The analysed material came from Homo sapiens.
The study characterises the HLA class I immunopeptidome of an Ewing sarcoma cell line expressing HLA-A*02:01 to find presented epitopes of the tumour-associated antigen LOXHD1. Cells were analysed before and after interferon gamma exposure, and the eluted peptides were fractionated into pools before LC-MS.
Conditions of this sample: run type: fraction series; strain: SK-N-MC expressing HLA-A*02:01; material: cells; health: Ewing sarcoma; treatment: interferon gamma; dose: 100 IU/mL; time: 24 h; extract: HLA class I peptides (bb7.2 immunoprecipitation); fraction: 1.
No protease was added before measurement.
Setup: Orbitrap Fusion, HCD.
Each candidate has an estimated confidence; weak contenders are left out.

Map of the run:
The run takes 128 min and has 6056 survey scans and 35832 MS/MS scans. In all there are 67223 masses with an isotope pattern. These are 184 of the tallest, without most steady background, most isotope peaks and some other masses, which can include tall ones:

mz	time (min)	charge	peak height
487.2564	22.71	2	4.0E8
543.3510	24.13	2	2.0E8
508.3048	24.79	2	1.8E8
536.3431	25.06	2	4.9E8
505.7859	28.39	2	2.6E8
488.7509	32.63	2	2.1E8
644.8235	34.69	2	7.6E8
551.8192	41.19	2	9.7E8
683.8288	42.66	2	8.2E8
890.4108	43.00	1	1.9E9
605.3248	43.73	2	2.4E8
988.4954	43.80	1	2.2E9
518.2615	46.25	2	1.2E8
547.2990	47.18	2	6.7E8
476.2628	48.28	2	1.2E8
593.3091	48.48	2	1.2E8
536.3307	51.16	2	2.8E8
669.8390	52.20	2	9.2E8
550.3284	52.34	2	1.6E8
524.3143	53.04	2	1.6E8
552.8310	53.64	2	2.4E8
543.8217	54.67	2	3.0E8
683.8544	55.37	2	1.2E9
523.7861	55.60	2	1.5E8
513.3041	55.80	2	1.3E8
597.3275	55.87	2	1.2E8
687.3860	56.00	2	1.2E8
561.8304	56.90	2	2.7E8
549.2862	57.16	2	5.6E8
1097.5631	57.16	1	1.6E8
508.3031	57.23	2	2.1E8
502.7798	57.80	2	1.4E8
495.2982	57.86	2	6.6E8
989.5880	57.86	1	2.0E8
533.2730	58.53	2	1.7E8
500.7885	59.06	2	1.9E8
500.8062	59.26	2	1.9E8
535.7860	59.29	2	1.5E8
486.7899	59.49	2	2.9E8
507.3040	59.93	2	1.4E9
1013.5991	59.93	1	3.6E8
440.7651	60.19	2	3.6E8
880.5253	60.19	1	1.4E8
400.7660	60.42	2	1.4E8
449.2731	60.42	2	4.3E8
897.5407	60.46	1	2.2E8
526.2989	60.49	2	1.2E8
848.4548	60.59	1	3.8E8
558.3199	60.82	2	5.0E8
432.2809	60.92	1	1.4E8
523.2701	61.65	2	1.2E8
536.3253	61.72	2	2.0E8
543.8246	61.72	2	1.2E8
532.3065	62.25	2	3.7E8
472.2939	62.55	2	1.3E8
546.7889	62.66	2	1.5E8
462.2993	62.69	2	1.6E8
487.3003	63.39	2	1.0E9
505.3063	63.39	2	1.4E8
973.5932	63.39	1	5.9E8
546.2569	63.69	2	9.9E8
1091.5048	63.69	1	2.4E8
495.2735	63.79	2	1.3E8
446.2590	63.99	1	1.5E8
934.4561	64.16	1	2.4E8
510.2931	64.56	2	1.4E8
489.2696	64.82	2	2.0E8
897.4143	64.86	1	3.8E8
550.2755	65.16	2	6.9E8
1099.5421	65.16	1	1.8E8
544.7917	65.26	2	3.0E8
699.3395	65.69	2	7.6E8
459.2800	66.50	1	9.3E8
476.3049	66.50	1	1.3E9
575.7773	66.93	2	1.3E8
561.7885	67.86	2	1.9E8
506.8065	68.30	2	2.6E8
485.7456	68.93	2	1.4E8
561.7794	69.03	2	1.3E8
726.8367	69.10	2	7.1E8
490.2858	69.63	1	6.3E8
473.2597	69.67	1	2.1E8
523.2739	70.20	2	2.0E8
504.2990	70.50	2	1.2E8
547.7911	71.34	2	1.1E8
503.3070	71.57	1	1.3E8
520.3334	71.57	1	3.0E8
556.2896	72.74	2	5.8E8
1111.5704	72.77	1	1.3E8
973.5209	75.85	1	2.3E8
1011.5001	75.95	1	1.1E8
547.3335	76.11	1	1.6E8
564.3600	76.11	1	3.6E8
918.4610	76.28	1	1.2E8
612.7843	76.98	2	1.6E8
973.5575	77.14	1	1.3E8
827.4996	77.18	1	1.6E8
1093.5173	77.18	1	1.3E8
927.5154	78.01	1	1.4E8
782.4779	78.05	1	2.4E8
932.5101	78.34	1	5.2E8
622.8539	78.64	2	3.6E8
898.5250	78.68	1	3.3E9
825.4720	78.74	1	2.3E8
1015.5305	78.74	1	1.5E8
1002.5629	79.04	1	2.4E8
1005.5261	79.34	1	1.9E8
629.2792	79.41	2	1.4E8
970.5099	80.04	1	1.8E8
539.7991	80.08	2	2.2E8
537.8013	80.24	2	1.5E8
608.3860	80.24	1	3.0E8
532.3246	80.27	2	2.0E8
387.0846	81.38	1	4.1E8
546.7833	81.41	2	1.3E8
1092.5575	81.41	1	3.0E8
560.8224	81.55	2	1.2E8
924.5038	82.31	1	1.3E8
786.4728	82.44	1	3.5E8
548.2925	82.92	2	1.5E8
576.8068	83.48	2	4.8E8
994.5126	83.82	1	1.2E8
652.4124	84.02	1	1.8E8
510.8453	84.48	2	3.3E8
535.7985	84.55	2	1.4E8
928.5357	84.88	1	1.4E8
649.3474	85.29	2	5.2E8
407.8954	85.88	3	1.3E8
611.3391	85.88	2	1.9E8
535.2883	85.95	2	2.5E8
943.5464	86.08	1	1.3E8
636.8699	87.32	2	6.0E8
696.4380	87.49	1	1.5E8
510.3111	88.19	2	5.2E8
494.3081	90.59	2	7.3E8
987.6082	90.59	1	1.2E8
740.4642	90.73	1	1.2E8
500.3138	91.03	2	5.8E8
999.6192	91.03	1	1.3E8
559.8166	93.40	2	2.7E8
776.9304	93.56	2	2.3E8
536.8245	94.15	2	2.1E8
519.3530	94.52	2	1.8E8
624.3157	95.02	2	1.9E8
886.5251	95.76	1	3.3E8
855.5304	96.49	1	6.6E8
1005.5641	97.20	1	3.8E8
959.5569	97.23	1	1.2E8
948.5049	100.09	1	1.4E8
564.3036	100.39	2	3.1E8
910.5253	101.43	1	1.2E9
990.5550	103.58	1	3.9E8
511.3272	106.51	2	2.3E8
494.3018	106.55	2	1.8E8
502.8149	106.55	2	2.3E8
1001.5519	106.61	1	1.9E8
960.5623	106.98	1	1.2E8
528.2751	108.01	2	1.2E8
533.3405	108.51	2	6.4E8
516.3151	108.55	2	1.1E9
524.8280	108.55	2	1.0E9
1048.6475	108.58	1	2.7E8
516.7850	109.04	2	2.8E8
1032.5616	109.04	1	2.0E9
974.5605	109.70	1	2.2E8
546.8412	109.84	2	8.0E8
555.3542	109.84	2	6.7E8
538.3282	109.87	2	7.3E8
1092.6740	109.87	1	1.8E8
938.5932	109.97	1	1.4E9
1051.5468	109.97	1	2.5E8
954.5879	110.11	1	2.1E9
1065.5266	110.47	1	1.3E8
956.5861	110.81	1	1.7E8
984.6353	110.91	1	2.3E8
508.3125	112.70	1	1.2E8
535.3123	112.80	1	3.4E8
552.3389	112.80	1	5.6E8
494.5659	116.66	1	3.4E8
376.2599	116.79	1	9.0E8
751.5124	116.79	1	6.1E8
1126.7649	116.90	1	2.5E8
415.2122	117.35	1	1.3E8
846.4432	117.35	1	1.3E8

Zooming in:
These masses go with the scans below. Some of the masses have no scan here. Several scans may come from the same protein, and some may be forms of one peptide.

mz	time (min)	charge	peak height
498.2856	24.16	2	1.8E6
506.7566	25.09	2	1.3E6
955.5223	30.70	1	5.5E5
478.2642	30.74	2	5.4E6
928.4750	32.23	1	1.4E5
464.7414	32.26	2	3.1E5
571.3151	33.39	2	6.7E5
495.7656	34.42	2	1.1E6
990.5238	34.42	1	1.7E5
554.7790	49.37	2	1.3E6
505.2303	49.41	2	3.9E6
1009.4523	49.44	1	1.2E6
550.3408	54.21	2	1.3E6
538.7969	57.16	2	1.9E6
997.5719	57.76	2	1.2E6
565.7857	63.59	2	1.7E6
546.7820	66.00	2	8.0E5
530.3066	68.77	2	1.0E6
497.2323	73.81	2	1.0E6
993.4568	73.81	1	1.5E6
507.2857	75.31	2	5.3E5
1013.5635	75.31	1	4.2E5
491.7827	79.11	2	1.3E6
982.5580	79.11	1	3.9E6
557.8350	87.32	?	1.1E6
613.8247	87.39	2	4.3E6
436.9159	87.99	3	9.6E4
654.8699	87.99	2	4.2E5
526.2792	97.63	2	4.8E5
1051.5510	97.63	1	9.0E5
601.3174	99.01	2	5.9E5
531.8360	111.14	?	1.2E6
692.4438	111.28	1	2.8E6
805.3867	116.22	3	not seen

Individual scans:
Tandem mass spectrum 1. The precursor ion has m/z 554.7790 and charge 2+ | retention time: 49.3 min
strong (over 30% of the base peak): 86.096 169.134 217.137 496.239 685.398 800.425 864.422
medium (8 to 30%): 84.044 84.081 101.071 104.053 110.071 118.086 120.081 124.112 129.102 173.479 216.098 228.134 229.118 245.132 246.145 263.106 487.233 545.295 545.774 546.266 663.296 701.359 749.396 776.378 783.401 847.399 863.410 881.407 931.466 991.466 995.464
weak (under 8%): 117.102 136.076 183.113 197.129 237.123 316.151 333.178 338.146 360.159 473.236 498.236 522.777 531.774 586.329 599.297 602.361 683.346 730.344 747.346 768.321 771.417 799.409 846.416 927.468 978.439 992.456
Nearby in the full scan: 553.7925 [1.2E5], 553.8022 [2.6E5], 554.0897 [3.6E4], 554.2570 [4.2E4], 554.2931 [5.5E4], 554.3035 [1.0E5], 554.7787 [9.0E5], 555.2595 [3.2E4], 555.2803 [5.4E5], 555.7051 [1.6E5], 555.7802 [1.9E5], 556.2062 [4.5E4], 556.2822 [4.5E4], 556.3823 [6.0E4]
Proposed sequence: LMDM[Oxidation]RLSQV [firm, 99%]
Protein: Pre-mRNA-processing factor 6 (PRPF6, O94906)
Labelled peaks: 84.044 [Imm-Q-NH3] | 86.096 [Imm-L/I] | 101.071 [Imm-Q] | 104.053 [Imm-M] | 118.086 [y1] | 216.098 [internal SQ] | 217.137 [a2] | 228.134 [y2-H2O] | 229.118 [y2-NH3] | 245.132 [b2] | 246.145 [y2] | 316.151 [y3-NH3] | 333.178 [y3] | 360.159 [b3] | 487.233 [b8-H2O^2] | 496.239 [b8^2] | 498.236 [y8^2] | 522.777 [p-CH4SO^2] | 545.774 [p-H2O^2] | 546.266 [p-NH3^2] | 599.297 [b5-CH4SO] | 602.361 [y5] | 663.296 [b5] | 685.398 [y6-CH4SO] | 749.396 [y6] | 776.378 [b6] | 799.409 [b7-CH4SO] | 800.425 [y7-CH4SO] | 846.416 [y7-H2O] | 847.399 [y7-NH3] | 863.410 [b7] | 864.422 [y7] | 927.468 [b8-CH4SO] | 931.466 [y8-CH4SO] | 978.439 [y8-NH3] | 991.466 [b8] | 995.464 [y8]

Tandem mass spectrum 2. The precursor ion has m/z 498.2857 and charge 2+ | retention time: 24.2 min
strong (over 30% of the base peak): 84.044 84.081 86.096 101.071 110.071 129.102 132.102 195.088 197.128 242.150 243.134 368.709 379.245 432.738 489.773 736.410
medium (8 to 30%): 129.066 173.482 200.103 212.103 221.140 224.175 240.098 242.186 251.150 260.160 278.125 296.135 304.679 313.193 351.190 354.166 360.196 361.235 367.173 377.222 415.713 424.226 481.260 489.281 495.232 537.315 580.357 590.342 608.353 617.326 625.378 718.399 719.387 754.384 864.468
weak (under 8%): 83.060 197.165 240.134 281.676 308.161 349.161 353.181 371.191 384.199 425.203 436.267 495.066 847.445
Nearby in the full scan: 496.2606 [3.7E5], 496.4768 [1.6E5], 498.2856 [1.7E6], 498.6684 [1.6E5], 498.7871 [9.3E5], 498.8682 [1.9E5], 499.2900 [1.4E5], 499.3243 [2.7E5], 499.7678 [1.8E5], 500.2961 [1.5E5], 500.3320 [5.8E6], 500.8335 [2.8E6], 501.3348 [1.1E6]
Proposed sequence: KLHGTAQQL [firm, 99%]
Protein: Serine/threonine-protein kinase N2 (PKN2, Q16513)
Labelled peaks: 84.044 [Imm-Q-NH3] | 84.081 [Imm-K-NH3] | 86.096 [Imm-L/I] | 101.071 [Imm-Q] | 110.071 [Imm-H] | 132.102 [y1] | 195.088 [internal HG] | 200.103 [internal AQ] | 224.175 [b2-H2O] | 242.150 [y2-H2O] | 242.186 [b2] | 243.134 [y2-NH3] | 251.150 [internal LH] | 260.160 [y2] | 278.125 [internal HGT-H2O] | 296.135 [internal HGT] | 304.679 [b6^2] | 360.196 [b7-NH3^2] | 361.235 [b3-H2O] | 367.173 [internal HGTA] | 368.709 [b7^2] | 371.191 [y3-NH3] | 379.245 [b3] | 424.226 [b8-NH3^2] | 432.738 [b8^2] | 436.267 [b4] | 489.281 [p-H2O^2] | 489.773 [p-NH3^2] | 537.315 [b5] | 580.357 [a6] | 590.342 [b6-H2O] | 608.353 [b6] | 617.326 [y6] | 718.399 [b7-H2O] | 719.387 [b7-NH3] | 736.410 [b7] | 754.384 [y7] | 847.445 [b8-NH3] | 864.468 [b8]

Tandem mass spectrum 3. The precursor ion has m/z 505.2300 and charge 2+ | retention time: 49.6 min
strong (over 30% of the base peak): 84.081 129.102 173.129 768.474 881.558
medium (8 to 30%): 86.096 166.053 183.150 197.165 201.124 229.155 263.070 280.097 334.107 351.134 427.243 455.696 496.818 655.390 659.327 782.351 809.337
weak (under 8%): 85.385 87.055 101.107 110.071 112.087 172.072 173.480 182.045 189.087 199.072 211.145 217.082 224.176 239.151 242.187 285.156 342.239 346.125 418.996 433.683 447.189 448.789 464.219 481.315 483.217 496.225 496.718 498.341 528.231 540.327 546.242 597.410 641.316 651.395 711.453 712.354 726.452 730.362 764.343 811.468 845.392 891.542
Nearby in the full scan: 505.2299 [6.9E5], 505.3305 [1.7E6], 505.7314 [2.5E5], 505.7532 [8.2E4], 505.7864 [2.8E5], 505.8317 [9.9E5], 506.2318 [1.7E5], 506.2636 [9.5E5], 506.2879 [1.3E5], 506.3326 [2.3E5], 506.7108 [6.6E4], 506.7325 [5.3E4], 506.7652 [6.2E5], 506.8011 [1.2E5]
Proposed sequence: SLSEEIANM[Oxidation] [firm, 99%]
Protein: Liprin-alpha-3 (PPFIA3, O75145)
Labelled peaks: 86.096 [Imm-L/I] | 87.055 [Imm-N] | 166.053 [y1] | 173.129 [a2] | 201.124 [b2] | 263.070 [y2-NH3] | 280.097 [y2] | 334.107 [y3-NH3] | 346.125 [internal SEE] | 351.134 [y3] | 447.189 [y4-NH3] | 464.219 [y4] | 496.225 [p-H2O^2] | 496.718 [p-NH3^2] | 528.231 [b5-H2O] | 546.242 [b5] | 641.316 [b6-H2O] | 659.327 [b6] | 712.354 [b7-H2O] | 730.362 [b7] | 809.337 [y7]
Apparently also in the isolation window: KLGNVRPLL [z=2] - 242.187 [b2] | 342.239 [y3] | 498.341 [y4] | 597.410 [y5] | 711.453 [y6] | 768.474 [y7] | 881.558 [y8]

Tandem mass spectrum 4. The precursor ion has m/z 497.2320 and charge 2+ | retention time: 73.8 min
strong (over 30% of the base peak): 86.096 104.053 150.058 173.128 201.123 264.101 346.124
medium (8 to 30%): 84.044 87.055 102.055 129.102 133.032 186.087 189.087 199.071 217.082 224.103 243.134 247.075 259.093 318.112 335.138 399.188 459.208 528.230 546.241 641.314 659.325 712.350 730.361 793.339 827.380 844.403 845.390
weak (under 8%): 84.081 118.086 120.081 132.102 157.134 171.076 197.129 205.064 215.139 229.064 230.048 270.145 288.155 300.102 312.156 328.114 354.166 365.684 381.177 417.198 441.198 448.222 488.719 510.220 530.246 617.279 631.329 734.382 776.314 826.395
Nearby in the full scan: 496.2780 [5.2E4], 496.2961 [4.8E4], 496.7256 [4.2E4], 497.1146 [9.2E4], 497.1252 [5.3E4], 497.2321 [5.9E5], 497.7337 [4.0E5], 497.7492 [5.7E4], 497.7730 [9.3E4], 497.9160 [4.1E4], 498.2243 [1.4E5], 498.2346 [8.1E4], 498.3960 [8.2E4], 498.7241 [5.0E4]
Against scan 3, the neutral mass is about 16.00 Da lighter. Shared peaks include that scan's b2, b5, b6 and b7. Shifted by that mass: scan 3's y1 to 150.058, y2 to 264.101, y3 to 335.138, y4 to 448.222, y7 to 793.339.
Proposed sequence: SLSEEIANM [firm, 99%]
Protein: Liprin-alpha-3 (PPFIA3, O75145)
Labelled peaks: 84.044 [Imm-E-H2O] | 86.096 [Imm-L/I] | 87.055 [Imm-N] | 102.055 [Imm-E] | 104.053 [Imm-M] | 150.058 [y1] | 173.128 [a2] | 186.087 [internal AN] | 189.087 [internal SE-CO] | 199.071 [internal SE-H2O] | 201.123 [b2] | 215.139 [internal EI-CO] | 217.082 [internal SE] | 243.134 [internal EI] | 247.075 [y2-NH3] | 259.093 [internal EE] | 264.101 [y2] | 270.145 [b3-H2O] | 288.155 [b3] | 318.112 [y3-NH3] | 328.114 [internal SEE-H2O] | 335.138 [y3] | 346.124 [internal SEE] | 399.188 [b4-H2O] | 417.198 [b4] | 448.222 [y4] | 459.208 [internal LSEE] | 488.719 [p-NH3^2] | 528.230 [b5-H2O] | 546.241 [b5] | 631.329 [a6] | 641.314 [b6-H2O] | 659.325 [b6] | 712.350 [b7-H2O] | 730.361 [b7] | 776.314 [y7-NH3] | 793.339 [y7] | 826.395 [b8-H2O] | 827.380 [b8-NH3] | 844.403 [b8]

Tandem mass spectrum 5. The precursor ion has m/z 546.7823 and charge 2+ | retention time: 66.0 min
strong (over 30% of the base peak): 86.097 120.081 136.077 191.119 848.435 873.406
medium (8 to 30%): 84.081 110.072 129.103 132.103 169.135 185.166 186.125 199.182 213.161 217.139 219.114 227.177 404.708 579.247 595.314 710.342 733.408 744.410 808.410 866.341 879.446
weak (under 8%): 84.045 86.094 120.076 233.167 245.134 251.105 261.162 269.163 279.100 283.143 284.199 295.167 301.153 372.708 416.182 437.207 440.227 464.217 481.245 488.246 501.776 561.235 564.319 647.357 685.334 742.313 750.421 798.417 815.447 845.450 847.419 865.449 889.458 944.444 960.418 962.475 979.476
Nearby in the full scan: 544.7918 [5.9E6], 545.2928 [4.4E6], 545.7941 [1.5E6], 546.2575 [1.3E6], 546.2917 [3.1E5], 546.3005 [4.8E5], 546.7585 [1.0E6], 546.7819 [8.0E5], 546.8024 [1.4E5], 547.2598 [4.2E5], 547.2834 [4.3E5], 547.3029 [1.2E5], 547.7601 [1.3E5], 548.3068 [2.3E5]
Against scan 1, the neutral mass is about 15.99 Da lighter. Shared peaks include scan 1's b2. Moved by the same mass, divided by the ion's charge: scan 1's b7 to 847.419, b8^2 to 488.246, y6 to 733.408, y7 to 848.435, y8 to 979.476.
Proposed sequence: LMDMRLSQV [firm, 99%]
Protein: Pre-mRNA-processing factor 6 (PRPF6, O94906)
Labelled peaks: 84.045 [Imm-Q-NH3] | 86.097 [Imm-L/I] | 217.139 [a2] | 245.134 [b2] | 488.246 [b8^2] | 733.408 [y6] | 847.419 [b7] | 848.435 [y7] | 979.476 [y8]
Apparently also in the isolation window: FAYDGKDYL [z=2] - 132.103 [y1] | 219.114 [b2] | 295.167 [y2] | 595.314 [y5] | 710.342 [y6] | 873.406 [y7] | 944.444 [y8] | 960.418 [b8]

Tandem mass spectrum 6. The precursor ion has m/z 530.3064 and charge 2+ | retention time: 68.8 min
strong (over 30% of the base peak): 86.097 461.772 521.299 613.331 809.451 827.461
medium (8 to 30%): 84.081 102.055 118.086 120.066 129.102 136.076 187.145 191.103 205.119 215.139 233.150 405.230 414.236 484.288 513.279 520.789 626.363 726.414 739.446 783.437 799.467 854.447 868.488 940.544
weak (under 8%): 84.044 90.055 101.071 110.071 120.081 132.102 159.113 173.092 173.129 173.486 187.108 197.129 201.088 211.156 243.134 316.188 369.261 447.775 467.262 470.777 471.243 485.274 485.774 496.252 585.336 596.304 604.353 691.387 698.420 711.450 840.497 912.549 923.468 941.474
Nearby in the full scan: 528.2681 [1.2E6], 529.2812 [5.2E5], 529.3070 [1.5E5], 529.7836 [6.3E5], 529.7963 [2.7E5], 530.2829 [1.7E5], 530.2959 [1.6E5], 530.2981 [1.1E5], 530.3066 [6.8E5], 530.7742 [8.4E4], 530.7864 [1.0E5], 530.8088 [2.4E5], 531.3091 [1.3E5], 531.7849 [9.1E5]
Proposed sequence: RVLDELTLT [good, 95%]
Protein: Keratin, type I cytoskeletal 10 (KRT10, P13645) (or a close relative), a common contaminant
Labelled peaks: 84.044 [Imm-E-H2O] | 86.097 [Imm-L/I] | 102.055 [y1-H2O] | 120.066 [y1] | 215.139 [y2-H2O] | 233.150 [y2] | 243.134 [internal EL] | 316.188 [y3-H2O] | 369.261 [b3] | 405.230 [b7-H2O^2] | 414.236 [b7^2] | 461.772 [b8-H2O^2] | 467.262 [b4-NH3] | 470.777 [b8^2] | 471.243 [internal LDEL] | 484.288 [b4] | 521.299 [p-H2O^2] | 585.336 [a5] | 596.304 [b5-NH3] | 613.331 [b5] | 698.420 [a6] | 726.414 [b6] | 799.467 [a7] | 809.451 [b7-H2O] | 827.461 [b7] | 912.549 [a8] | 940.544 [b8]

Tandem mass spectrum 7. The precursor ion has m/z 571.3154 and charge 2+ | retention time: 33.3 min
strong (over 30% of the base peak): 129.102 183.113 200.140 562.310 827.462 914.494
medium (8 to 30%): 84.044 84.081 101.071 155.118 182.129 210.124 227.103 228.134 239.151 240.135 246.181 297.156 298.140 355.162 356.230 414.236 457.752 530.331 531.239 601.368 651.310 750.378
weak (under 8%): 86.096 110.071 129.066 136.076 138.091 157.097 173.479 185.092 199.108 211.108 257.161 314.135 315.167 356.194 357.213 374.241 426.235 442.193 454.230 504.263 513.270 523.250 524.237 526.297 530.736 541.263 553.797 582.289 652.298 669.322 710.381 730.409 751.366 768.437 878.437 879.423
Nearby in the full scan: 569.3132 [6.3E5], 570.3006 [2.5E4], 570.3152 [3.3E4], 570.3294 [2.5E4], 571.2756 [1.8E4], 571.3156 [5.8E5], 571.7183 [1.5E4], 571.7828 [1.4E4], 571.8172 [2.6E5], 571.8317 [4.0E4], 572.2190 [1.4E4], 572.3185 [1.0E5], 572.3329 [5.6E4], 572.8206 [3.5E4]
Proposed sequence: QVSPEAGVQKV [firm, 99%]
Protein: Filamin-C (FLNC, Q14315)
Labelled peaks: 84.044 [Imm-E-H2O] | 84.081 [Imm-K-NH3] | 101.071 [a1] | 129.066 [internal AG] | 129.102 [internal GV-CO] | 157.097 [internal GV] | 185.092 [internal SP] | 199.108 [internal PE-CO] | 200.140 [a2] | 210.124 [b2-H2O] | 211.108 [b2-NH3] | 227.103 [internal PE] | 228.134 [b2] | 246.181 [y2] | 257.161 [internal QK] | 297.156 [b3-H2O] | 298.140 [b3-NH3] | 314.135 [internal SPE] | 315.167 [b3] | 355.162 [internal PEAG] | 356.194 [internal AGVQ] | 356.230 [y3-H2O] | 357.213 [y3-NH3] | 374.241 [y3] | 414.236 [y8^2] | 454.230 [internal PEAGV] | 457.752 [y9^2] | 504.263 [b10-NH3^2] | 513.270 [a5] | 523.250 [b5-H2O] | 524.237 [b5-NH3] | 530.331 [y5] | 541.263 [b5] | 562.310 [p-H2O^2] | 582.289 [internal PEAGVQ] | 601.368 [y6] | 651.310 [b7-H2O] | 652.298 [b7-NH3] | 669.322 [b7] | 730.409 [y7] | 750.378 [b8-H2O] | 751.366 [b8-NH3] | 827.462 [y8] | 878.437 [b9-H2O] | 879.423 [b9-NH3] | 914.494 [y9]

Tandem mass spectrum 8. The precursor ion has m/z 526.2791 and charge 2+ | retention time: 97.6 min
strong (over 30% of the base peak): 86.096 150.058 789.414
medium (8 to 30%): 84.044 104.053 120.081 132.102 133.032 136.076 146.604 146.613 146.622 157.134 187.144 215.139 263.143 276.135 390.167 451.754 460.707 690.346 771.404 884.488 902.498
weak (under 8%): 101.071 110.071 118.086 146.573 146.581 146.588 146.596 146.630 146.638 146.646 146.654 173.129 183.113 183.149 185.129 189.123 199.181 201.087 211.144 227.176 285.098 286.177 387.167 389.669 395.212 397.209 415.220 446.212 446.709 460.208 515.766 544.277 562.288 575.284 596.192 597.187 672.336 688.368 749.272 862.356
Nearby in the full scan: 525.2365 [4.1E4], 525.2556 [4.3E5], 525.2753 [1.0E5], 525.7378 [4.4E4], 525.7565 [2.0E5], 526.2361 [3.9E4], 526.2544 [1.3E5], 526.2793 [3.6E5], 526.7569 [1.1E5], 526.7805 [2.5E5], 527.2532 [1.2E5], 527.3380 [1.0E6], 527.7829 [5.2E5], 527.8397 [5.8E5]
Proposed sequence: TLAEFQVIM [firm, 99%]
Protein: TRPM8 channel-associated factor 1 (TCAF1, Q9Y4C2)
Labelled peaks: 84.044 [Imm-E-H2O] | 86.096 [Imm-L/I] | 101.071 [Imm-Q] | 104.053 [Imm-M] | 120.081 [Imm-F] | 150.058 [y1] | 157.134 [internal LA-CO] | 185.129 [internal LA] | 187.144 [a2] | 201.087 [internal AE] | 215.139 [b2] | 263.143 [y2] | 276.135 [internal FQ] | 286.177 [b3] | 397.209 [b4-H2O] | 415.220 [b4] | 544.277 [b5-H2O] | 562.288 [b5] | 672.336 [b6-H2O] | 690.346 [b6] | 771.404 [b7-H2O] | 789.414 [b7] | 884.488 [b8-H2O] | 902.498 [b8]

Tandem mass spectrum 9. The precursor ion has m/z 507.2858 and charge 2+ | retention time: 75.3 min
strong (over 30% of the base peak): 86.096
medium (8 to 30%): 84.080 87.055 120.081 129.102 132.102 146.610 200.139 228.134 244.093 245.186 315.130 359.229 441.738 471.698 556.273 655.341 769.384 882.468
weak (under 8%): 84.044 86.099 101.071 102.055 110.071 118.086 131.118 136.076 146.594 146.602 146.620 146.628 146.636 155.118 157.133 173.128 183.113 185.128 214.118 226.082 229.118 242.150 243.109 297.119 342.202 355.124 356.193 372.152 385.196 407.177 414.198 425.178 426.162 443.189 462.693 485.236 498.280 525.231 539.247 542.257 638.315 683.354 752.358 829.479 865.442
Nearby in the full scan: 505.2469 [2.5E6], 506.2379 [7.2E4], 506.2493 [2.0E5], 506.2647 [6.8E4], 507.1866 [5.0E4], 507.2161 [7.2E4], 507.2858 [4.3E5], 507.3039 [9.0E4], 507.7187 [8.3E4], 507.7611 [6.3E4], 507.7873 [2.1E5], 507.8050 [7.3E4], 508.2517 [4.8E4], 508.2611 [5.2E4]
Proposed sequence: IQNEAVNLL [good, 95%]
Protein: PRKC apoptosis WT1 regulator protein (PAWR, Q96IZ0)
Labelled peaks: 84.044 [Imm-E-H2O] | 86.096 [Imm-L/I] | 87.055 [Imm-N] | 101.071 [Imm-Q] | 102.055 [Imm-E] | 132.102 [y1] | 200.139 [internal NL-CO] | 214.118 [internal VN] | 226.082 [internal NE-H2O] | 228.134 [internal NL] | 242.150 [b2] | 243.109 [internal QN] | 244.093 [internal NE] | 245.186 [y2] | 297.119 [internal NEA-H2O] | 315.130 [internal NEA] | 342.202 [y3-NH3] | 356.193 [b3] | 359.229 [y3] | 372.152 [internal QNE] | 414.198 [internal NEAV] | 443.189 [internal QNEA] | 485.236 [b4] | 498.280 [p-H2O^2] | 539.247 [b5-NH3] | 556.273 [b5] | 638.315 [b6-NH3] | 655.341 [b6] | 752.358 [b7-NH3] | 769.384 [b7] | 865.442 [b8-NH3] | 882.468 [b8]

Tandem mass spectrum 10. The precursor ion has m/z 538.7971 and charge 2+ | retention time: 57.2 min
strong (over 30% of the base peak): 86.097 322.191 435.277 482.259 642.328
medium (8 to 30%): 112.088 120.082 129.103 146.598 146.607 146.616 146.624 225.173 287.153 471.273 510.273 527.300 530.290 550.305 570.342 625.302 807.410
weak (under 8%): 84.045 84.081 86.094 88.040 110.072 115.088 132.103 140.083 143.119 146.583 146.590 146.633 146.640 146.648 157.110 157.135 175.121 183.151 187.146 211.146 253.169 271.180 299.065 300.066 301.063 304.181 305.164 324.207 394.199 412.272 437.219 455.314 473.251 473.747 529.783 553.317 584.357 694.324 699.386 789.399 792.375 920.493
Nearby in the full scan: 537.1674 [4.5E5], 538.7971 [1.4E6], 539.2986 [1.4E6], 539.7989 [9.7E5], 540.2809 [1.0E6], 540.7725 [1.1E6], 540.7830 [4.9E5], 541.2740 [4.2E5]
Proposed sequence: RLAADDFRL [firm, 99%]
Protein: Keratin, type I cytoskeletal 10 (KRT10, P13645) (or a close relative), a common contaminant
Labelled peaks: 86.097 [Imm-L/I] | 88.040 [Imm-D] | 112.088 [Imm-R-NH3] | 120.082 [Imm-F] | 132.103 [y1] | 253.169 [b2-NH3] | 271.180 [y2-NH3] | 304.181 [internal FR] | 324.207 [b3-NH3] | 412.272 [b4] | 435.277 [y3] | 473.251 [b8^2] | 510.273 [b5-NH3] | 527.300 [b5] | 530.290 [p-NH3^2] | 550.305 [y4] | 625.302 [b6-NH3] | 642.328 [b6] | 789.399 [b7] | 807.410 [y7] | 920.493 [y8]

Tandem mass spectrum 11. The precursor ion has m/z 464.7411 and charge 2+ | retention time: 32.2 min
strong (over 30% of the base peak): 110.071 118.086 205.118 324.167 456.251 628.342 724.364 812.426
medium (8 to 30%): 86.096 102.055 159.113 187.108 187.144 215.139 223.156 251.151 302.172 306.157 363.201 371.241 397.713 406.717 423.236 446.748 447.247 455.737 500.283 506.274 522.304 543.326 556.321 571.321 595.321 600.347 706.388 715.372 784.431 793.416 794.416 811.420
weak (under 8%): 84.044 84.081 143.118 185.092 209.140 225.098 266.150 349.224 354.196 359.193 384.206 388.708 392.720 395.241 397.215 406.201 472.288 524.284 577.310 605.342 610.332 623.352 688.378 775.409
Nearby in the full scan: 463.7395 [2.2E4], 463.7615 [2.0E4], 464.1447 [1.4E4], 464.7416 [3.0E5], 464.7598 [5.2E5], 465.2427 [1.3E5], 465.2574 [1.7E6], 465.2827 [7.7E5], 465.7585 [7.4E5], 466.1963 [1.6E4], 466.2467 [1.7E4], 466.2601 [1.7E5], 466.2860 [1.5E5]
Proposed sequence: HLTATAESV [firm, 99%]
Protein: WD repeat-containing protein 20 (WDR20, Q8TBZ3)
Labelled peaks: 84.044 [Imm-E-H2O] | 86.096 [Imm-L/I] | 102.055 [Imm-E] | 110.071 [Imm-H] | 118.086 [y1] | 187.108 [y2-H2O] | 205.118 [y2] | 223.156 [a2] | 251.151 [b2] | 395.241 [a4] | 406.201 [b8^2] | 423.236 [b4] | 455.737 [p-H2O^2] | 506.274 [b5-H2O] | 524.284 [b5] | 577.310 [b6-H2O] | 595.321 [b6] | 724.364 [b7]
Apparently also in the isolation window: TLREAGPSV [z=2] - 215.139 [b2] | 302.172 [y3] | 359.193 [y4] | 371.241 [b3] | 500.283 [b4] | 571.321 [b5] | 628.342 [b6] | 715.372 [y7] | 812.426 [b8]

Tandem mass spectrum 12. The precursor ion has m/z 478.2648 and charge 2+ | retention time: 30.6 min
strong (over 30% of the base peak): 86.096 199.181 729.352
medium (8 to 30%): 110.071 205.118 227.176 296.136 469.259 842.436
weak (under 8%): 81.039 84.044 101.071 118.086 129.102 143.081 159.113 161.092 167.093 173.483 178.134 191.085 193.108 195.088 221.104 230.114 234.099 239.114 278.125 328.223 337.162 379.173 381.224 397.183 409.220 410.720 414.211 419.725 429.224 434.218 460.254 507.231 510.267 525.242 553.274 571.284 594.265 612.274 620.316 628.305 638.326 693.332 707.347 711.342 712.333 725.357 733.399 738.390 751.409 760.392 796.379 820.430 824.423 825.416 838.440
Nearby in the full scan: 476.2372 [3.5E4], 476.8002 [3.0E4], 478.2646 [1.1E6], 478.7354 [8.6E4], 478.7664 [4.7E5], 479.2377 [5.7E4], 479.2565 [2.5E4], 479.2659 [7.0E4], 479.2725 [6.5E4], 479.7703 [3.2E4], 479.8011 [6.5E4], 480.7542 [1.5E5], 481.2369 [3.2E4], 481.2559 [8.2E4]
Proposed sequence: ILTGHTQSV [firm, 99%]
Protein: Notchless protein homolog 1 (NLE1, Q9NVX2)
Labelled peaks: 84.044 [Imm-Q-NH3] | 86.096 [Imm-L/I] | 101.071 [Imm-Q] | 110.071 [Imm-H] | 118.086 [y1] | 167.093 [internal GH-CO] | 195.088 [internal GH] | 199.181 [a2] | 205.118 [y2] | 221.104 [internal HT-H2O] | 227.176 [b2] | 230.114 [internal TQ] | 239.114 [internal HT] | 278.125 [internal TGH-H2O] | 296.136 [internal TGH] | 328.223 [b3] | 397.183 [internal TGHT] | 409.220 [internal LTGH] | 410.720 [b8-H2O^2] | 419.725 [b8^2] | 469.259 [p-H2O^2] | 553.274 [y5-H2O] | 571.284 [y5] | 628.305 [y6] | 711.342 [y7-H2O] | 712.333 [y7-NH3] | 729.352 [y7] | 733.399 [b7-H2O] | 751.409 [b7] | 820.430 [b8-H2O] | 824.423 [y8-H2O] | 825.416 [y8-NH3] | 838.440 [b8] | 842.436 [y8]

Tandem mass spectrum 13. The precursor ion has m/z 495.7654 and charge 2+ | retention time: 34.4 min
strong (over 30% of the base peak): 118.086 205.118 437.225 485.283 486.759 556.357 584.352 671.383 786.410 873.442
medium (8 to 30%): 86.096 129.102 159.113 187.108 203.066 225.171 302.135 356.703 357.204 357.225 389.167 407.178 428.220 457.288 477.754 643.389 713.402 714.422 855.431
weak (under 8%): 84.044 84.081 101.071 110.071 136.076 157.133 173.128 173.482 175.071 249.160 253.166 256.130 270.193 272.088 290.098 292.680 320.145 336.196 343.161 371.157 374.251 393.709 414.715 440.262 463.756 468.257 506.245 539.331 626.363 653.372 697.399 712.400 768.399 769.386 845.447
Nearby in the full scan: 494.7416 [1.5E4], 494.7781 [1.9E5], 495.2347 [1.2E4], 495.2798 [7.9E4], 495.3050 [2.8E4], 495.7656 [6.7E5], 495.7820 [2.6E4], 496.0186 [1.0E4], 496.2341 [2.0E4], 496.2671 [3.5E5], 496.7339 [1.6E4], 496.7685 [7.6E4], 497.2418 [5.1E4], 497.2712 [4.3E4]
Proposed sequence: RLSQVSDSV [firm, 99%]
Protein: Pre-mRNA-processing factor 6 (PRPF6, O94906)
Labelled peaks: 84.044 [Imm-Q-NH3] | 86.096 [Imm-L/I] | 101.071 [Imm-Q] | 118.086 [y1] | 175.071 [internal SD-CO] | 187.108 [y2-H2O] | 203.066 [internal SD] | 205.118 [y2] | 253.166 [b2-NH3] | 270.193 [b2] | 272.088 [internal SDS-H2O] | 290.098 [internal SDS] | 292.680 [b5^2] | 302.135 [y3-H2O] | 320.145 [y3] | 336.196 [b6^2] | 357.225 [b3] | 389.167 [y4-H2O] | 393.709 [b7^2] | 407.178 [y4] | 428.220 [b8-H2O^2] | 437.225 [b8^2] | 457.288 [a4] | 468.257 [b4-NH3] | 485.283 [b4] | 486.759 [p-H2O^2] | 506.245 [y5] | 556.357 [a5] | 584.352 [b5] | 643.389 [a6] | 653.372 [b6-H2O] | 671.383 [b6] | 768.399 [b7-H2O] | 769.386 [b7-NH3] | 786.410 [b7] | 845.447 [a8] | 855.431 [b8-H2O] | 873.442 [b8]

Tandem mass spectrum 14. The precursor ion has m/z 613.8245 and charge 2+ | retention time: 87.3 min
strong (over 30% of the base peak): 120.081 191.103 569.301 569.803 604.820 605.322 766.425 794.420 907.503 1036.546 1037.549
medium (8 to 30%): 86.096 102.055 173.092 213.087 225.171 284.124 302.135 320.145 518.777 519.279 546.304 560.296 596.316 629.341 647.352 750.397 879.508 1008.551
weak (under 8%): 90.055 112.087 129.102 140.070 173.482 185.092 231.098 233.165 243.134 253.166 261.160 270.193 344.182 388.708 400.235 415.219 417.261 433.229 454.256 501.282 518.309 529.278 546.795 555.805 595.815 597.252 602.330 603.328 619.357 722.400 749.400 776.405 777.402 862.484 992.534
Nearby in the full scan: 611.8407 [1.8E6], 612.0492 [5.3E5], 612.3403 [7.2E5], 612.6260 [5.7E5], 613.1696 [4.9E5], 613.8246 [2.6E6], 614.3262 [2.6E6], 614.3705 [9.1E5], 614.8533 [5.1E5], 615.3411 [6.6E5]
Proposed sequence: RLFETFLETA [firm, 99%]
Protein: XK-related protein 8 (XKR8, Q9H6D3)
Labelled peaks: 86.096 [Imm-L/I] | 90.055 [y1] | 102.055 [Imm-E] | 112.087 [Imm-R-NH3] | 120.081 [Imm-F] | 173.092 [y2-H2O] | 191.103 [y2] | 213.087 [internal ET-H2O] | 231.098 [internal ET] | 233.165 [internal LF-CO] | 243.134 [internal LE] | 253.166 [b2-NH3] | 261.160 [internal LF] | 270.193 [b2] | 302.135 [y3-H2O] | 320.145 [y3] | 344.182 [internal LET] | 388.708 [b6-H2O^2] | 400.235 [b3-NH3] | 415.219 [y4-H2O] | 417.261 [b3] | 433.229 [y4] | 454.256 [b7^2] | 518.309 [a4] | 518.777 [b8^2] | 519.279 [b8^2 M+1] | 529.278 [b4-NH3] | 546.304 [b4] | 560.296 [b9-H2O^2] | 569.301 [b9^2] | 569.803 [b9^2 M+1] | 604.820 [p-H2O^2] | 605.322 [p-H2O^2 M+1] | 619.357 [a5] | 629.341 [b5-H2O] | 647.352 [b5] | 766.425 [a6] | 776.405 [b6-H2O] | 794.420 [b6] | 879.508 [a7] | 907.503 [b7] | 1008.551 [a8] | 1036.546 [b8] | 1037.549 [b8 M+1]

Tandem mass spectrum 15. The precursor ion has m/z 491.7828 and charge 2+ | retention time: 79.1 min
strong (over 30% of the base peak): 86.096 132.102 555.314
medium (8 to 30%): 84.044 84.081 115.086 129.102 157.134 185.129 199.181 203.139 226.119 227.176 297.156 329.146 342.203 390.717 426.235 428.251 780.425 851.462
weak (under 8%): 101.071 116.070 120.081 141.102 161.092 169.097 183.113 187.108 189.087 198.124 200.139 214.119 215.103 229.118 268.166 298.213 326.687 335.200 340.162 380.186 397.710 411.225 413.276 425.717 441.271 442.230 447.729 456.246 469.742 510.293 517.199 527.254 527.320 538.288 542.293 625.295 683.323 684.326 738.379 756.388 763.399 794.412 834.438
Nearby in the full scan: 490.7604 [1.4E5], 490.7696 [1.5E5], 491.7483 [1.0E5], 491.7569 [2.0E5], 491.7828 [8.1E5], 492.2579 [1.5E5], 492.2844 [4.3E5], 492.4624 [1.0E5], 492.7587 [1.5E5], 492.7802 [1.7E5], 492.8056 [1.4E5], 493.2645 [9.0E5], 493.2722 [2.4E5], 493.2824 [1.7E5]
Proposed sequence: ILDVNPQAL [firm, 99%]
Protein: Protein PALS2 (PALS2, Q9NZW5)
Labelled peaks: 84.044 [Imm-Q-NH3] | 86.096 [Imm-L/I] | 101.071 [Imm-Q] | 132.102 [y1] | 185.129 [y2-H2O] | 187.108 [internal DV-CO] | 198.124 [internal PQ-CO] | 199.181 [a2] | 203.139 [y2] | 214.119 [internal VN] | 215.103 [internal DV] | 226.119 [internal PQ] | 227.176 [b2] | 229.118 [internal LD] | 297.156 [internal PQA] | 329.146 [internal DVN] | 340.162 [internal NPQ] | 342.203 [b3] | 411.225 [y4-NH3] | 413.276 [a4] | 428.251 [y4] | 441.271 [b4] | 442.230 [internal LDVN] | 527.320 [a5] | 538.288 [b5-NH3] | 542.293 [y5] | 555.314 [b5] | 738.379 [y7-H2O] | 756.388 [y7] | 763.399 [b7-NH3] | 780.425 [b7] | 834.438 [b8-NH3] | 851.462 [b8]

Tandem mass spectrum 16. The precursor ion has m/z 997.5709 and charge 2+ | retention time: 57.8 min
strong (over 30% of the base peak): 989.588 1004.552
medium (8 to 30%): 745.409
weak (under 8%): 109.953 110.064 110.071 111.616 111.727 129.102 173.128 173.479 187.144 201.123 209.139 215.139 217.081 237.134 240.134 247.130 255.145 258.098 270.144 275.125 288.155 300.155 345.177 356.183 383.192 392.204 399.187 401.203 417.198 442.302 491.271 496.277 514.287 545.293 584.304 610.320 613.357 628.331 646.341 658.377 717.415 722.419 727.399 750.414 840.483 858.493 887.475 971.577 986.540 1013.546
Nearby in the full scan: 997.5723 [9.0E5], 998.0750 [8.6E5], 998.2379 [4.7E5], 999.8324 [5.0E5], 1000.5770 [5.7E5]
Proposed sequence: unidentified

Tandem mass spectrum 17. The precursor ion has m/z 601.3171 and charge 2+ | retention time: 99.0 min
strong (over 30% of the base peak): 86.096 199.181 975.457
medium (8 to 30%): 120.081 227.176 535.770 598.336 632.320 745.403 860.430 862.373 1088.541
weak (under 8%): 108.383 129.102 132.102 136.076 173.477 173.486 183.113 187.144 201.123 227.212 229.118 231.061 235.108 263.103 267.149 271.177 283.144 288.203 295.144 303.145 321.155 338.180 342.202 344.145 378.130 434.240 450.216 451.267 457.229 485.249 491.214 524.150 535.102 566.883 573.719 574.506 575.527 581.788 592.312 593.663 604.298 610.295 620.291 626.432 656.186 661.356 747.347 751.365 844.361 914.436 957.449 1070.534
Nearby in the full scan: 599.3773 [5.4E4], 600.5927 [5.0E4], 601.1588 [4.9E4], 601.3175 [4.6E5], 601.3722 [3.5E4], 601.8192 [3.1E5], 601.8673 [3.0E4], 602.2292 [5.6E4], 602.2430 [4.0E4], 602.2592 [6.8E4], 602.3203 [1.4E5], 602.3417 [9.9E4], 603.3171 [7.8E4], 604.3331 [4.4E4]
Proposed sequence: unassigned

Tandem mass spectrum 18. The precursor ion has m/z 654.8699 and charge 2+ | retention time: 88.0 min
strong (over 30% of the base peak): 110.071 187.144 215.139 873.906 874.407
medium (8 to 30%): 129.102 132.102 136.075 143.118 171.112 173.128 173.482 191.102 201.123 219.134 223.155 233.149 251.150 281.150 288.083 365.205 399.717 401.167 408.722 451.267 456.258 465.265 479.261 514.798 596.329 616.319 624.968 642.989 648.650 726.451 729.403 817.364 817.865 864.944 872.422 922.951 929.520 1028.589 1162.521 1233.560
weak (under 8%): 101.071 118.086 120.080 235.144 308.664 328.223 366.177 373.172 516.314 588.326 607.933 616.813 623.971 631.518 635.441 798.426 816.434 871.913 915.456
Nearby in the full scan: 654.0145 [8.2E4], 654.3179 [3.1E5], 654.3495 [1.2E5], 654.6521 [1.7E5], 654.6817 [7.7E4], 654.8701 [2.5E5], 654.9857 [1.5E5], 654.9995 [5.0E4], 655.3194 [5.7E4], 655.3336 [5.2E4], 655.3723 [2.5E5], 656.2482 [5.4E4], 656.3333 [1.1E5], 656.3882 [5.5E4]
Proposed sequence: HLLDHLSIVYV [firm, 99%]
Protein: Transmembrane protein 131-like (TMEM131L, A2VDJ0)
Labelled peaks: 110.071 [Imm-H] | 118.086 [y1] | 136.075 [Imm-Y] | 223.155 [a2] | 251.150 [b2] | 281.150 [y2] | 308.664 [b5^2] | 365.205 [b6^2] | 366.177 [internal LDH] | 399.717 [b7-H2O^2] | 408.722 [b7^2] | 451.267 [a4] | 456.258 [b8-H2O^2] | 465.265 [b8^2] | 479.261 [b4] | 514.798 [b9^2] | 588.326 [a5] | 596.329 [b10^2] | 616.319 [b5] | 729.403 [b6] | 798.426 [b7-H2O] | 816.434 [b7] | 929.520 [b8] | 1028.589 [b9]

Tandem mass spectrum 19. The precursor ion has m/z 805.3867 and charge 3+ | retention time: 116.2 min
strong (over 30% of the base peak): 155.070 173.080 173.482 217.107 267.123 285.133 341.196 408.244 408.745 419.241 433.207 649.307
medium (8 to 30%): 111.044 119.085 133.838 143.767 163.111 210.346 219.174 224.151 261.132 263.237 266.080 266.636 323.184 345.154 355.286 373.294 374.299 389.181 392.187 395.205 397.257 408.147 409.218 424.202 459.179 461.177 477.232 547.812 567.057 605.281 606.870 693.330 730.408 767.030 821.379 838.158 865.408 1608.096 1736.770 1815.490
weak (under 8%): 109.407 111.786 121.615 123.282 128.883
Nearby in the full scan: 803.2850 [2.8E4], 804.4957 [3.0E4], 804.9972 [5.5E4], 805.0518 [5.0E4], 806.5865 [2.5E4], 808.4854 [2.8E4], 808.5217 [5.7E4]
Proposed sequence: none found

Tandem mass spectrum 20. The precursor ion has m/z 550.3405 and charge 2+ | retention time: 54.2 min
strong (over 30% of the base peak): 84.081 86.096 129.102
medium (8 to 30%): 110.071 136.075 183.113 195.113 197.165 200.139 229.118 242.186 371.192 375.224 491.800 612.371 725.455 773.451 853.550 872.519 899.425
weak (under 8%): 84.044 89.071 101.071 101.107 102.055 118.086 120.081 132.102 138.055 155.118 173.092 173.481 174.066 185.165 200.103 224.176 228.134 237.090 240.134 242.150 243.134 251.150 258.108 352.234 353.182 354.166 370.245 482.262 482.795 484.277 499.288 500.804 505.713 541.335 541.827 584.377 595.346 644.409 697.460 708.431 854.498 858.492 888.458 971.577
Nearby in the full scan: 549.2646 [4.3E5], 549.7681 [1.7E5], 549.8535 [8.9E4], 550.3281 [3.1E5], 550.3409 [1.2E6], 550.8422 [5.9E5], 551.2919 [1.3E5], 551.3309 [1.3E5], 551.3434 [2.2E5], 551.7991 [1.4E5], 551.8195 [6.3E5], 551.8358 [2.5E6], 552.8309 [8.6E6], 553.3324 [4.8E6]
Proposed sequence: KLQELIKEV [firm, 99%]
Protein: F-BAR domain only protein 2 (FCHO2, Q0JRZ9)
Labelled peaks: 84.044 [Imm-E-H2O] | 84.081 [Imm-K-NH3] | 86.096 [Imm-L/I] | 101.071 [Imm-Q] | 101.107 [a1] | 102.055 [Imm-E] | 118.086 [y1] | 224.176 [b2-H2O] | 229.118 [y2-H2O] | 242.186 [b2] | 352.234 [b3-H2O] | 353.182 [internal LQE-H2O] | 370.245 [b3] | 371.192 [internal LQE] | 375.224 [y3] | 482.262 [b4-NH3] | 482.795 [b8-H2O^2] | 484.277 [internal LQEL] | 491.800 [b8^2] | 499.288 [b4] | 541.335 [p-H2O^2] | 541.827 [p-NH3^2] | 584.377 [a5] | 595.346 [b5-NH3] | 612.371 [b5] | 697.460 [a6] | 708.431 [b6-NH3] | 725.455 [b6] | 853.550 [b7] | 858.492 [y7] | 971.577 [y8]

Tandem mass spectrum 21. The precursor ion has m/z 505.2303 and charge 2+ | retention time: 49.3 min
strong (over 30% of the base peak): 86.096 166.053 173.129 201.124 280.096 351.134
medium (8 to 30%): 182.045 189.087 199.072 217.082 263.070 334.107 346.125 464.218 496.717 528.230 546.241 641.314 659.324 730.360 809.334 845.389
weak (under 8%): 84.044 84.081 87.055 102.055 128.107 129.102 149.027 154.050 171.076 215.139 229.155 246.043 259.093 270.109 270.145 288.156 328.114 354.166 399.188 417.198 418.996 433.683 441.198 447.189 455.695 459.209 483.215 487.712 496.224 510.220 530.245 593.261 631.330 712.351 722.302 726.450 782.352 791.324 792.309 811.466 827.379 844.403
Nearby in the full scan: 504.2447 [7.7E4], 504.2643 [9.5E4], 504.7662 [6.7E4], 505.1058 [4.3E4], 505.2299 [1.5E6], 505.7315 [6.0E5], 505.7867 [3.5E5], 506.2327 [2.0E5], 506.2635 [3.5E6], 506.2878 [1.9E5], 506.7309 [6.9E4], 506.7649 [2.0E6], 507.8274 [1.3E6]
Same precursor as scan 3 and at about the same time. Recurring here: that scan's b5, b6, b7, y1, y2, y3, y4 and y7.
Proposed sequence: SLSEEIANM[Oxidation] [firm, 99%]
Protein: Liprin-alpha-3 (PPFIA3, O75145)
Labelled peaks: 84.044 [Imm-E-H2O] | 86.096 [Imm-L/I] | 87.055 [Imm-N] | 102.055 [Imm-E] | 166.053 [y1] | 173.129 [a2] | 189.087 [internal SE-CO] | 199.072 [internal SE-H2O] | 201.124 [b2] | 217.082 [internal SE] | 259.093 [internal EE] | 263.070 [y2-NH3] | 270.145 [b3-H2O] | 280.096 [y2] | 288.156 [b3] | 328.114 [internal SEE-H2O] | 334.107 [y3-NH3] | 346.125 [internal SEE] | 351.134 [y3] | 399.188 [b4-H2O] | 417.198 [b4] | 447.189 [y4-NH3] | 459.209 [internal LSEE] | 464.218 [y4] | 496.224 [p-H2O^2] | 496.717 [p-NH3^2] | 528.230 [b5-H2O] | 546.241 [b5] | 593.261 [y5] | 631.330 [a6] | 641.314 [b6-H2O] | 659.324 [b6] | 712.351 [b7-H2O] | 722.302 [y6] | 730.360 [b7] | 791.324 [y7-H2O] | 792.309 [y7-NH3] | 809.334 [y7] | 827.379 [b8-NH3] | 844.403 [b8]

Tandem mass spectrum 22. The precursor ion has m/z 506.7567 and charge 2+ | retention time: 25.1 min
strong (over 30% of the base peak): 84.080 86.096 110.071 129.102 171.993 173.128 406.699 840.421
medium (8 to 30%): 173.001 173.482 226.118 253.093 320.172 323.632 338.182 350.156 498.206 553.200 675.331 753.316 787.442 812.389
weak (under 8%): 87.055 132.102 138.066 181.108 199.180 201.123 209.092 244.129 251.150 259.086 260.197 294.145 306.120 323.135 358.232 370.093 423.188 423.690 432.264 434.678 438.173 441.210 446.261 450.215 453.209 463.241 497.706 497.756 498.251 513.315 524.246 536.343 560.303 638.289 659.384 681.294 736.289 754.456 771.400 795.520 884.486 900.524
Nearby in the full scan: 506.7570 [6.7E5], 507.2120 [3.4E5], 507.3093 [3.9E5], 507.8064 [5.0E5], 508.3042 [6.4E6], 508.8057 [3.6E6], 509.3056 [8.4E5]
Proposed sequence: SLHDANDKL [firm, 99%]
Protein: Liprin-alpha-3 (PPFIA3, O75145)
Labelled peaks: 84.080 [Imm-K-NH3] | 86.096 [Imm-L/I] | 87.055 [Imm-N] | 110.071 [Imm-H] | 132.102 [y1] | 173.128 [a2] | 201.123 [b2] | 244.129 [internal DK] | 251.150 [internal LH] | 253.093 [internal HD] | 260.197 [y2] | 320.172 [b3-H2O] | 338.182 [b3] | 406.699 [y7^2] | 438.173 [internal HDAN] | 441.210 [b8^2] | 453.209 [b4] | 463.241 [y8^2] | 497.756 [p-H2O^2] | 524.246 [b5] | 560.303 [y5] | 638.289 [b6] | 675.331 [y6] | 736.289 [b7-NH3] | 753.316 [b7] | 812.389 [y7]

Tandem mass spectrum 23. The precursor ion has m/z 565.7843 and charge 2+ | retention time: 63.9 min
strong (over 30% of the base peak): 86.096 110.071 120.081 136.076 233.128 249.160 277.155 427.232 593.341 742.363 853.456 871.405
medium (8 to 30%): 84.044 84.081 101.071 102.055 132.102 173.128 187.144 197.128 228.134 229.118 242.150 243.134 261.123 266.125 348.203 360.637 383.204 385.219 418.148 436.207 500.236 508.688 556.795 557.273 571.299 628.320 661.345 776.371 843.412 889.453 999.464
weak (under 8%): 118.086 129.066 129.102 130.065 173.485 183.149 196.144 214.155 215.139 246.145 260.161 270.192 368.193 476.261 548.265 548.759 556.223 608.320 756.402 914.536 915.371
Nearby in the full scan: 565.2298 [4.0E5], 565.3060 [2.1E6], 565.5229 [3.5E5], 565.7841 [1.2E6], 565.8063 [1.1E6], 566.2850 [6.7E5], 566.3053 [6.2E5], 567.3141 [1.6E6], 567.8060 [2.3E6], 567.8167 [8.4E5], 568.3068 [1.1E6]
Proposed sequence: RLDWGNEQL [firm, 99%]
Protein: Dedicator of cytokinesis protein 4 (DOCK4, Q8N1I0)
Labelled peaks: 84.044 [Imm-E-H2O] | 86.096 [Imm-L/I] | 101.071 [Imm-Q] | 102.055 [Imm-E] | 132.102 [y1] | 242.150 [y2-H2O] | 243.134 [y2-NH3] | 260.161 [y2] | 270.192 [b2] | 368.193 [b3-NH3] | 385.219 [b3] | 436.207 [b7^2] | 500.236 [b8^2] | 557.273 [p-NH3^2] | 571.299 [b4] | 628.320 [b5] | 742.363 [b6] | 843.412 [a7] | 871.405 [b7] | 999.464 [b8]
Apparently also in the isolation window: YLPYPIHQV [z=2] - 118.086 [y1] | 246.145 [y2] | 277.155 [b2] | 383.204 [y3] | 593.341 [y5] | 756.402 [y6] | 853.456 [y7]

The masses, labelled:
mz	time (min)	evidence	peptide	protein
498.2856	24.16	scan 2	KLHGTAQQL	PKN2
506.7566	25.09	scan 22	SLHDANDKL	PPFIA3
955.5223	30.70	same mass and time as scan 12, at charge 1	ILTGHTQSV	NLE1
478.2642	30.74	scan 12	ILTGHTQSV	NLE1
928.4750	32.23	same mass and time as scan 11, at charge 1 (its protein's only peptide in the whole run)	HLTATAESV	WDR20 (rests on one peptide)
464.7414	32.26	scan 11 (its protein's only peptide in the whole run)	HLTATAESV	WDR20 (rests on one peptide)
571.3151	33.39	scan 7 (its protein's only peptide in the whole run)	QVSPEAGVQKV	FLNC (rests on one peptide)
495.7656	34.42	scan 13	RLSQVSDSV	PRPF6
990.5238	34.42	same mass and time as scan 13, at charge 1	RLSQVSDSV	PRPF6
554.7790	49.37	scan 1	LMDM[Oxidation]RLSQV	PRPF6
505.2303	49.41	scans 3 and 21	SLSEEIANM[Oxidation]	PPFIA3
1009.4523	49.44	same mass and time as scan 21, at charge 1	SLSEEIANM[Oxidation]	PPFIA3
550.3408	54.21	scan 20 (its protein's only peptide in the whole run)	KLQELIKEV	FCHO2 (rests on one peptide)
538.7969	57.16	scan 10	RLAADDFRL	KRT10 (or a close relative), a contaminant
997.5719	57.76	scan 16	unknown	-
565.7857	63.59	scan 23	RLDWGNEQL	DOCK4
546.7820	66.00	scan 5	LMDMRLSQV	PRPF6
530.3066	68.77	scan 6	RVLDELTLT	KRT10 (or a close relative), a contaminant
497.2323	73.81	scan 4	SLSEEIANM	PPFIA3
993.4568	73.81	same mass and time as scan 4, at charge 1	SLSEEIANM	PPFIA3
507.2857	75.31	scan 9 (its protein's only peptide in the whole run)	IQNEAVNLL	PAWR (rests on one peptide)
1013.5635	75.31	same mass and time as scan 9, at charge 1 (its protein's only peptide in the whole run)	IQNEAVNLL	PAWR (rests on one peptide)
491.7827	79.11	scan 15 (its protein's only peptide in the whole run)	ILDVNPQAL	PALS2 (rests on one peptide)
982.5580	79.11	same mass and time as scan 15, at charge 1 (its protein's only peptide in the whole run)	ILDVNPQAL	PALS2 (rests on one peptide)
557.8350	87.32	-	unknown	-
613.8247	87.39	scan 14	RLFETFLETA	XKR8
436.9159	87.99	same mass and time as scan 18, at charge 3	HLLDHLSIVYV	TMEM131L
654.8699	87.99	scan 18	HLLDHLSIVYV	TMEM131L
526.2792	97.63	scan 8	TLAEFQVIM	TCAF1
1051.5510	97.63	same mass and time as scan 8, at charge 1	TLAEFQVIM	TCAF1
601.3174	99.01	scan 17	unknown	-
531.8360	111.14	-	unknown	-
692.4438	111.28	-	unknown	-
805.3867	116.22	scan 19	unknown	-

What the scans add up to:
- Scans 1, 5 and 13: 2 peptides of Pre-mRNA-processing factor 6 (PRPF6, O94906). These scans cover residues 250-262 of its 941 residues.
- Scans 3, 4, 21 and 22: 2 peptides of Liprin-alpha-3 (PPFIA3, O75145). These scans cover residues 321-329 and 461-469 of its 1194 residues.
- Scans 6 and 10: 2 peptides of Keratin, type I cytoskeletal 10 (KRT10, P13645), a common contaminant. These scans cover residues 228-236 and 257-265 of its 584 residues. Each could also come from a close relative.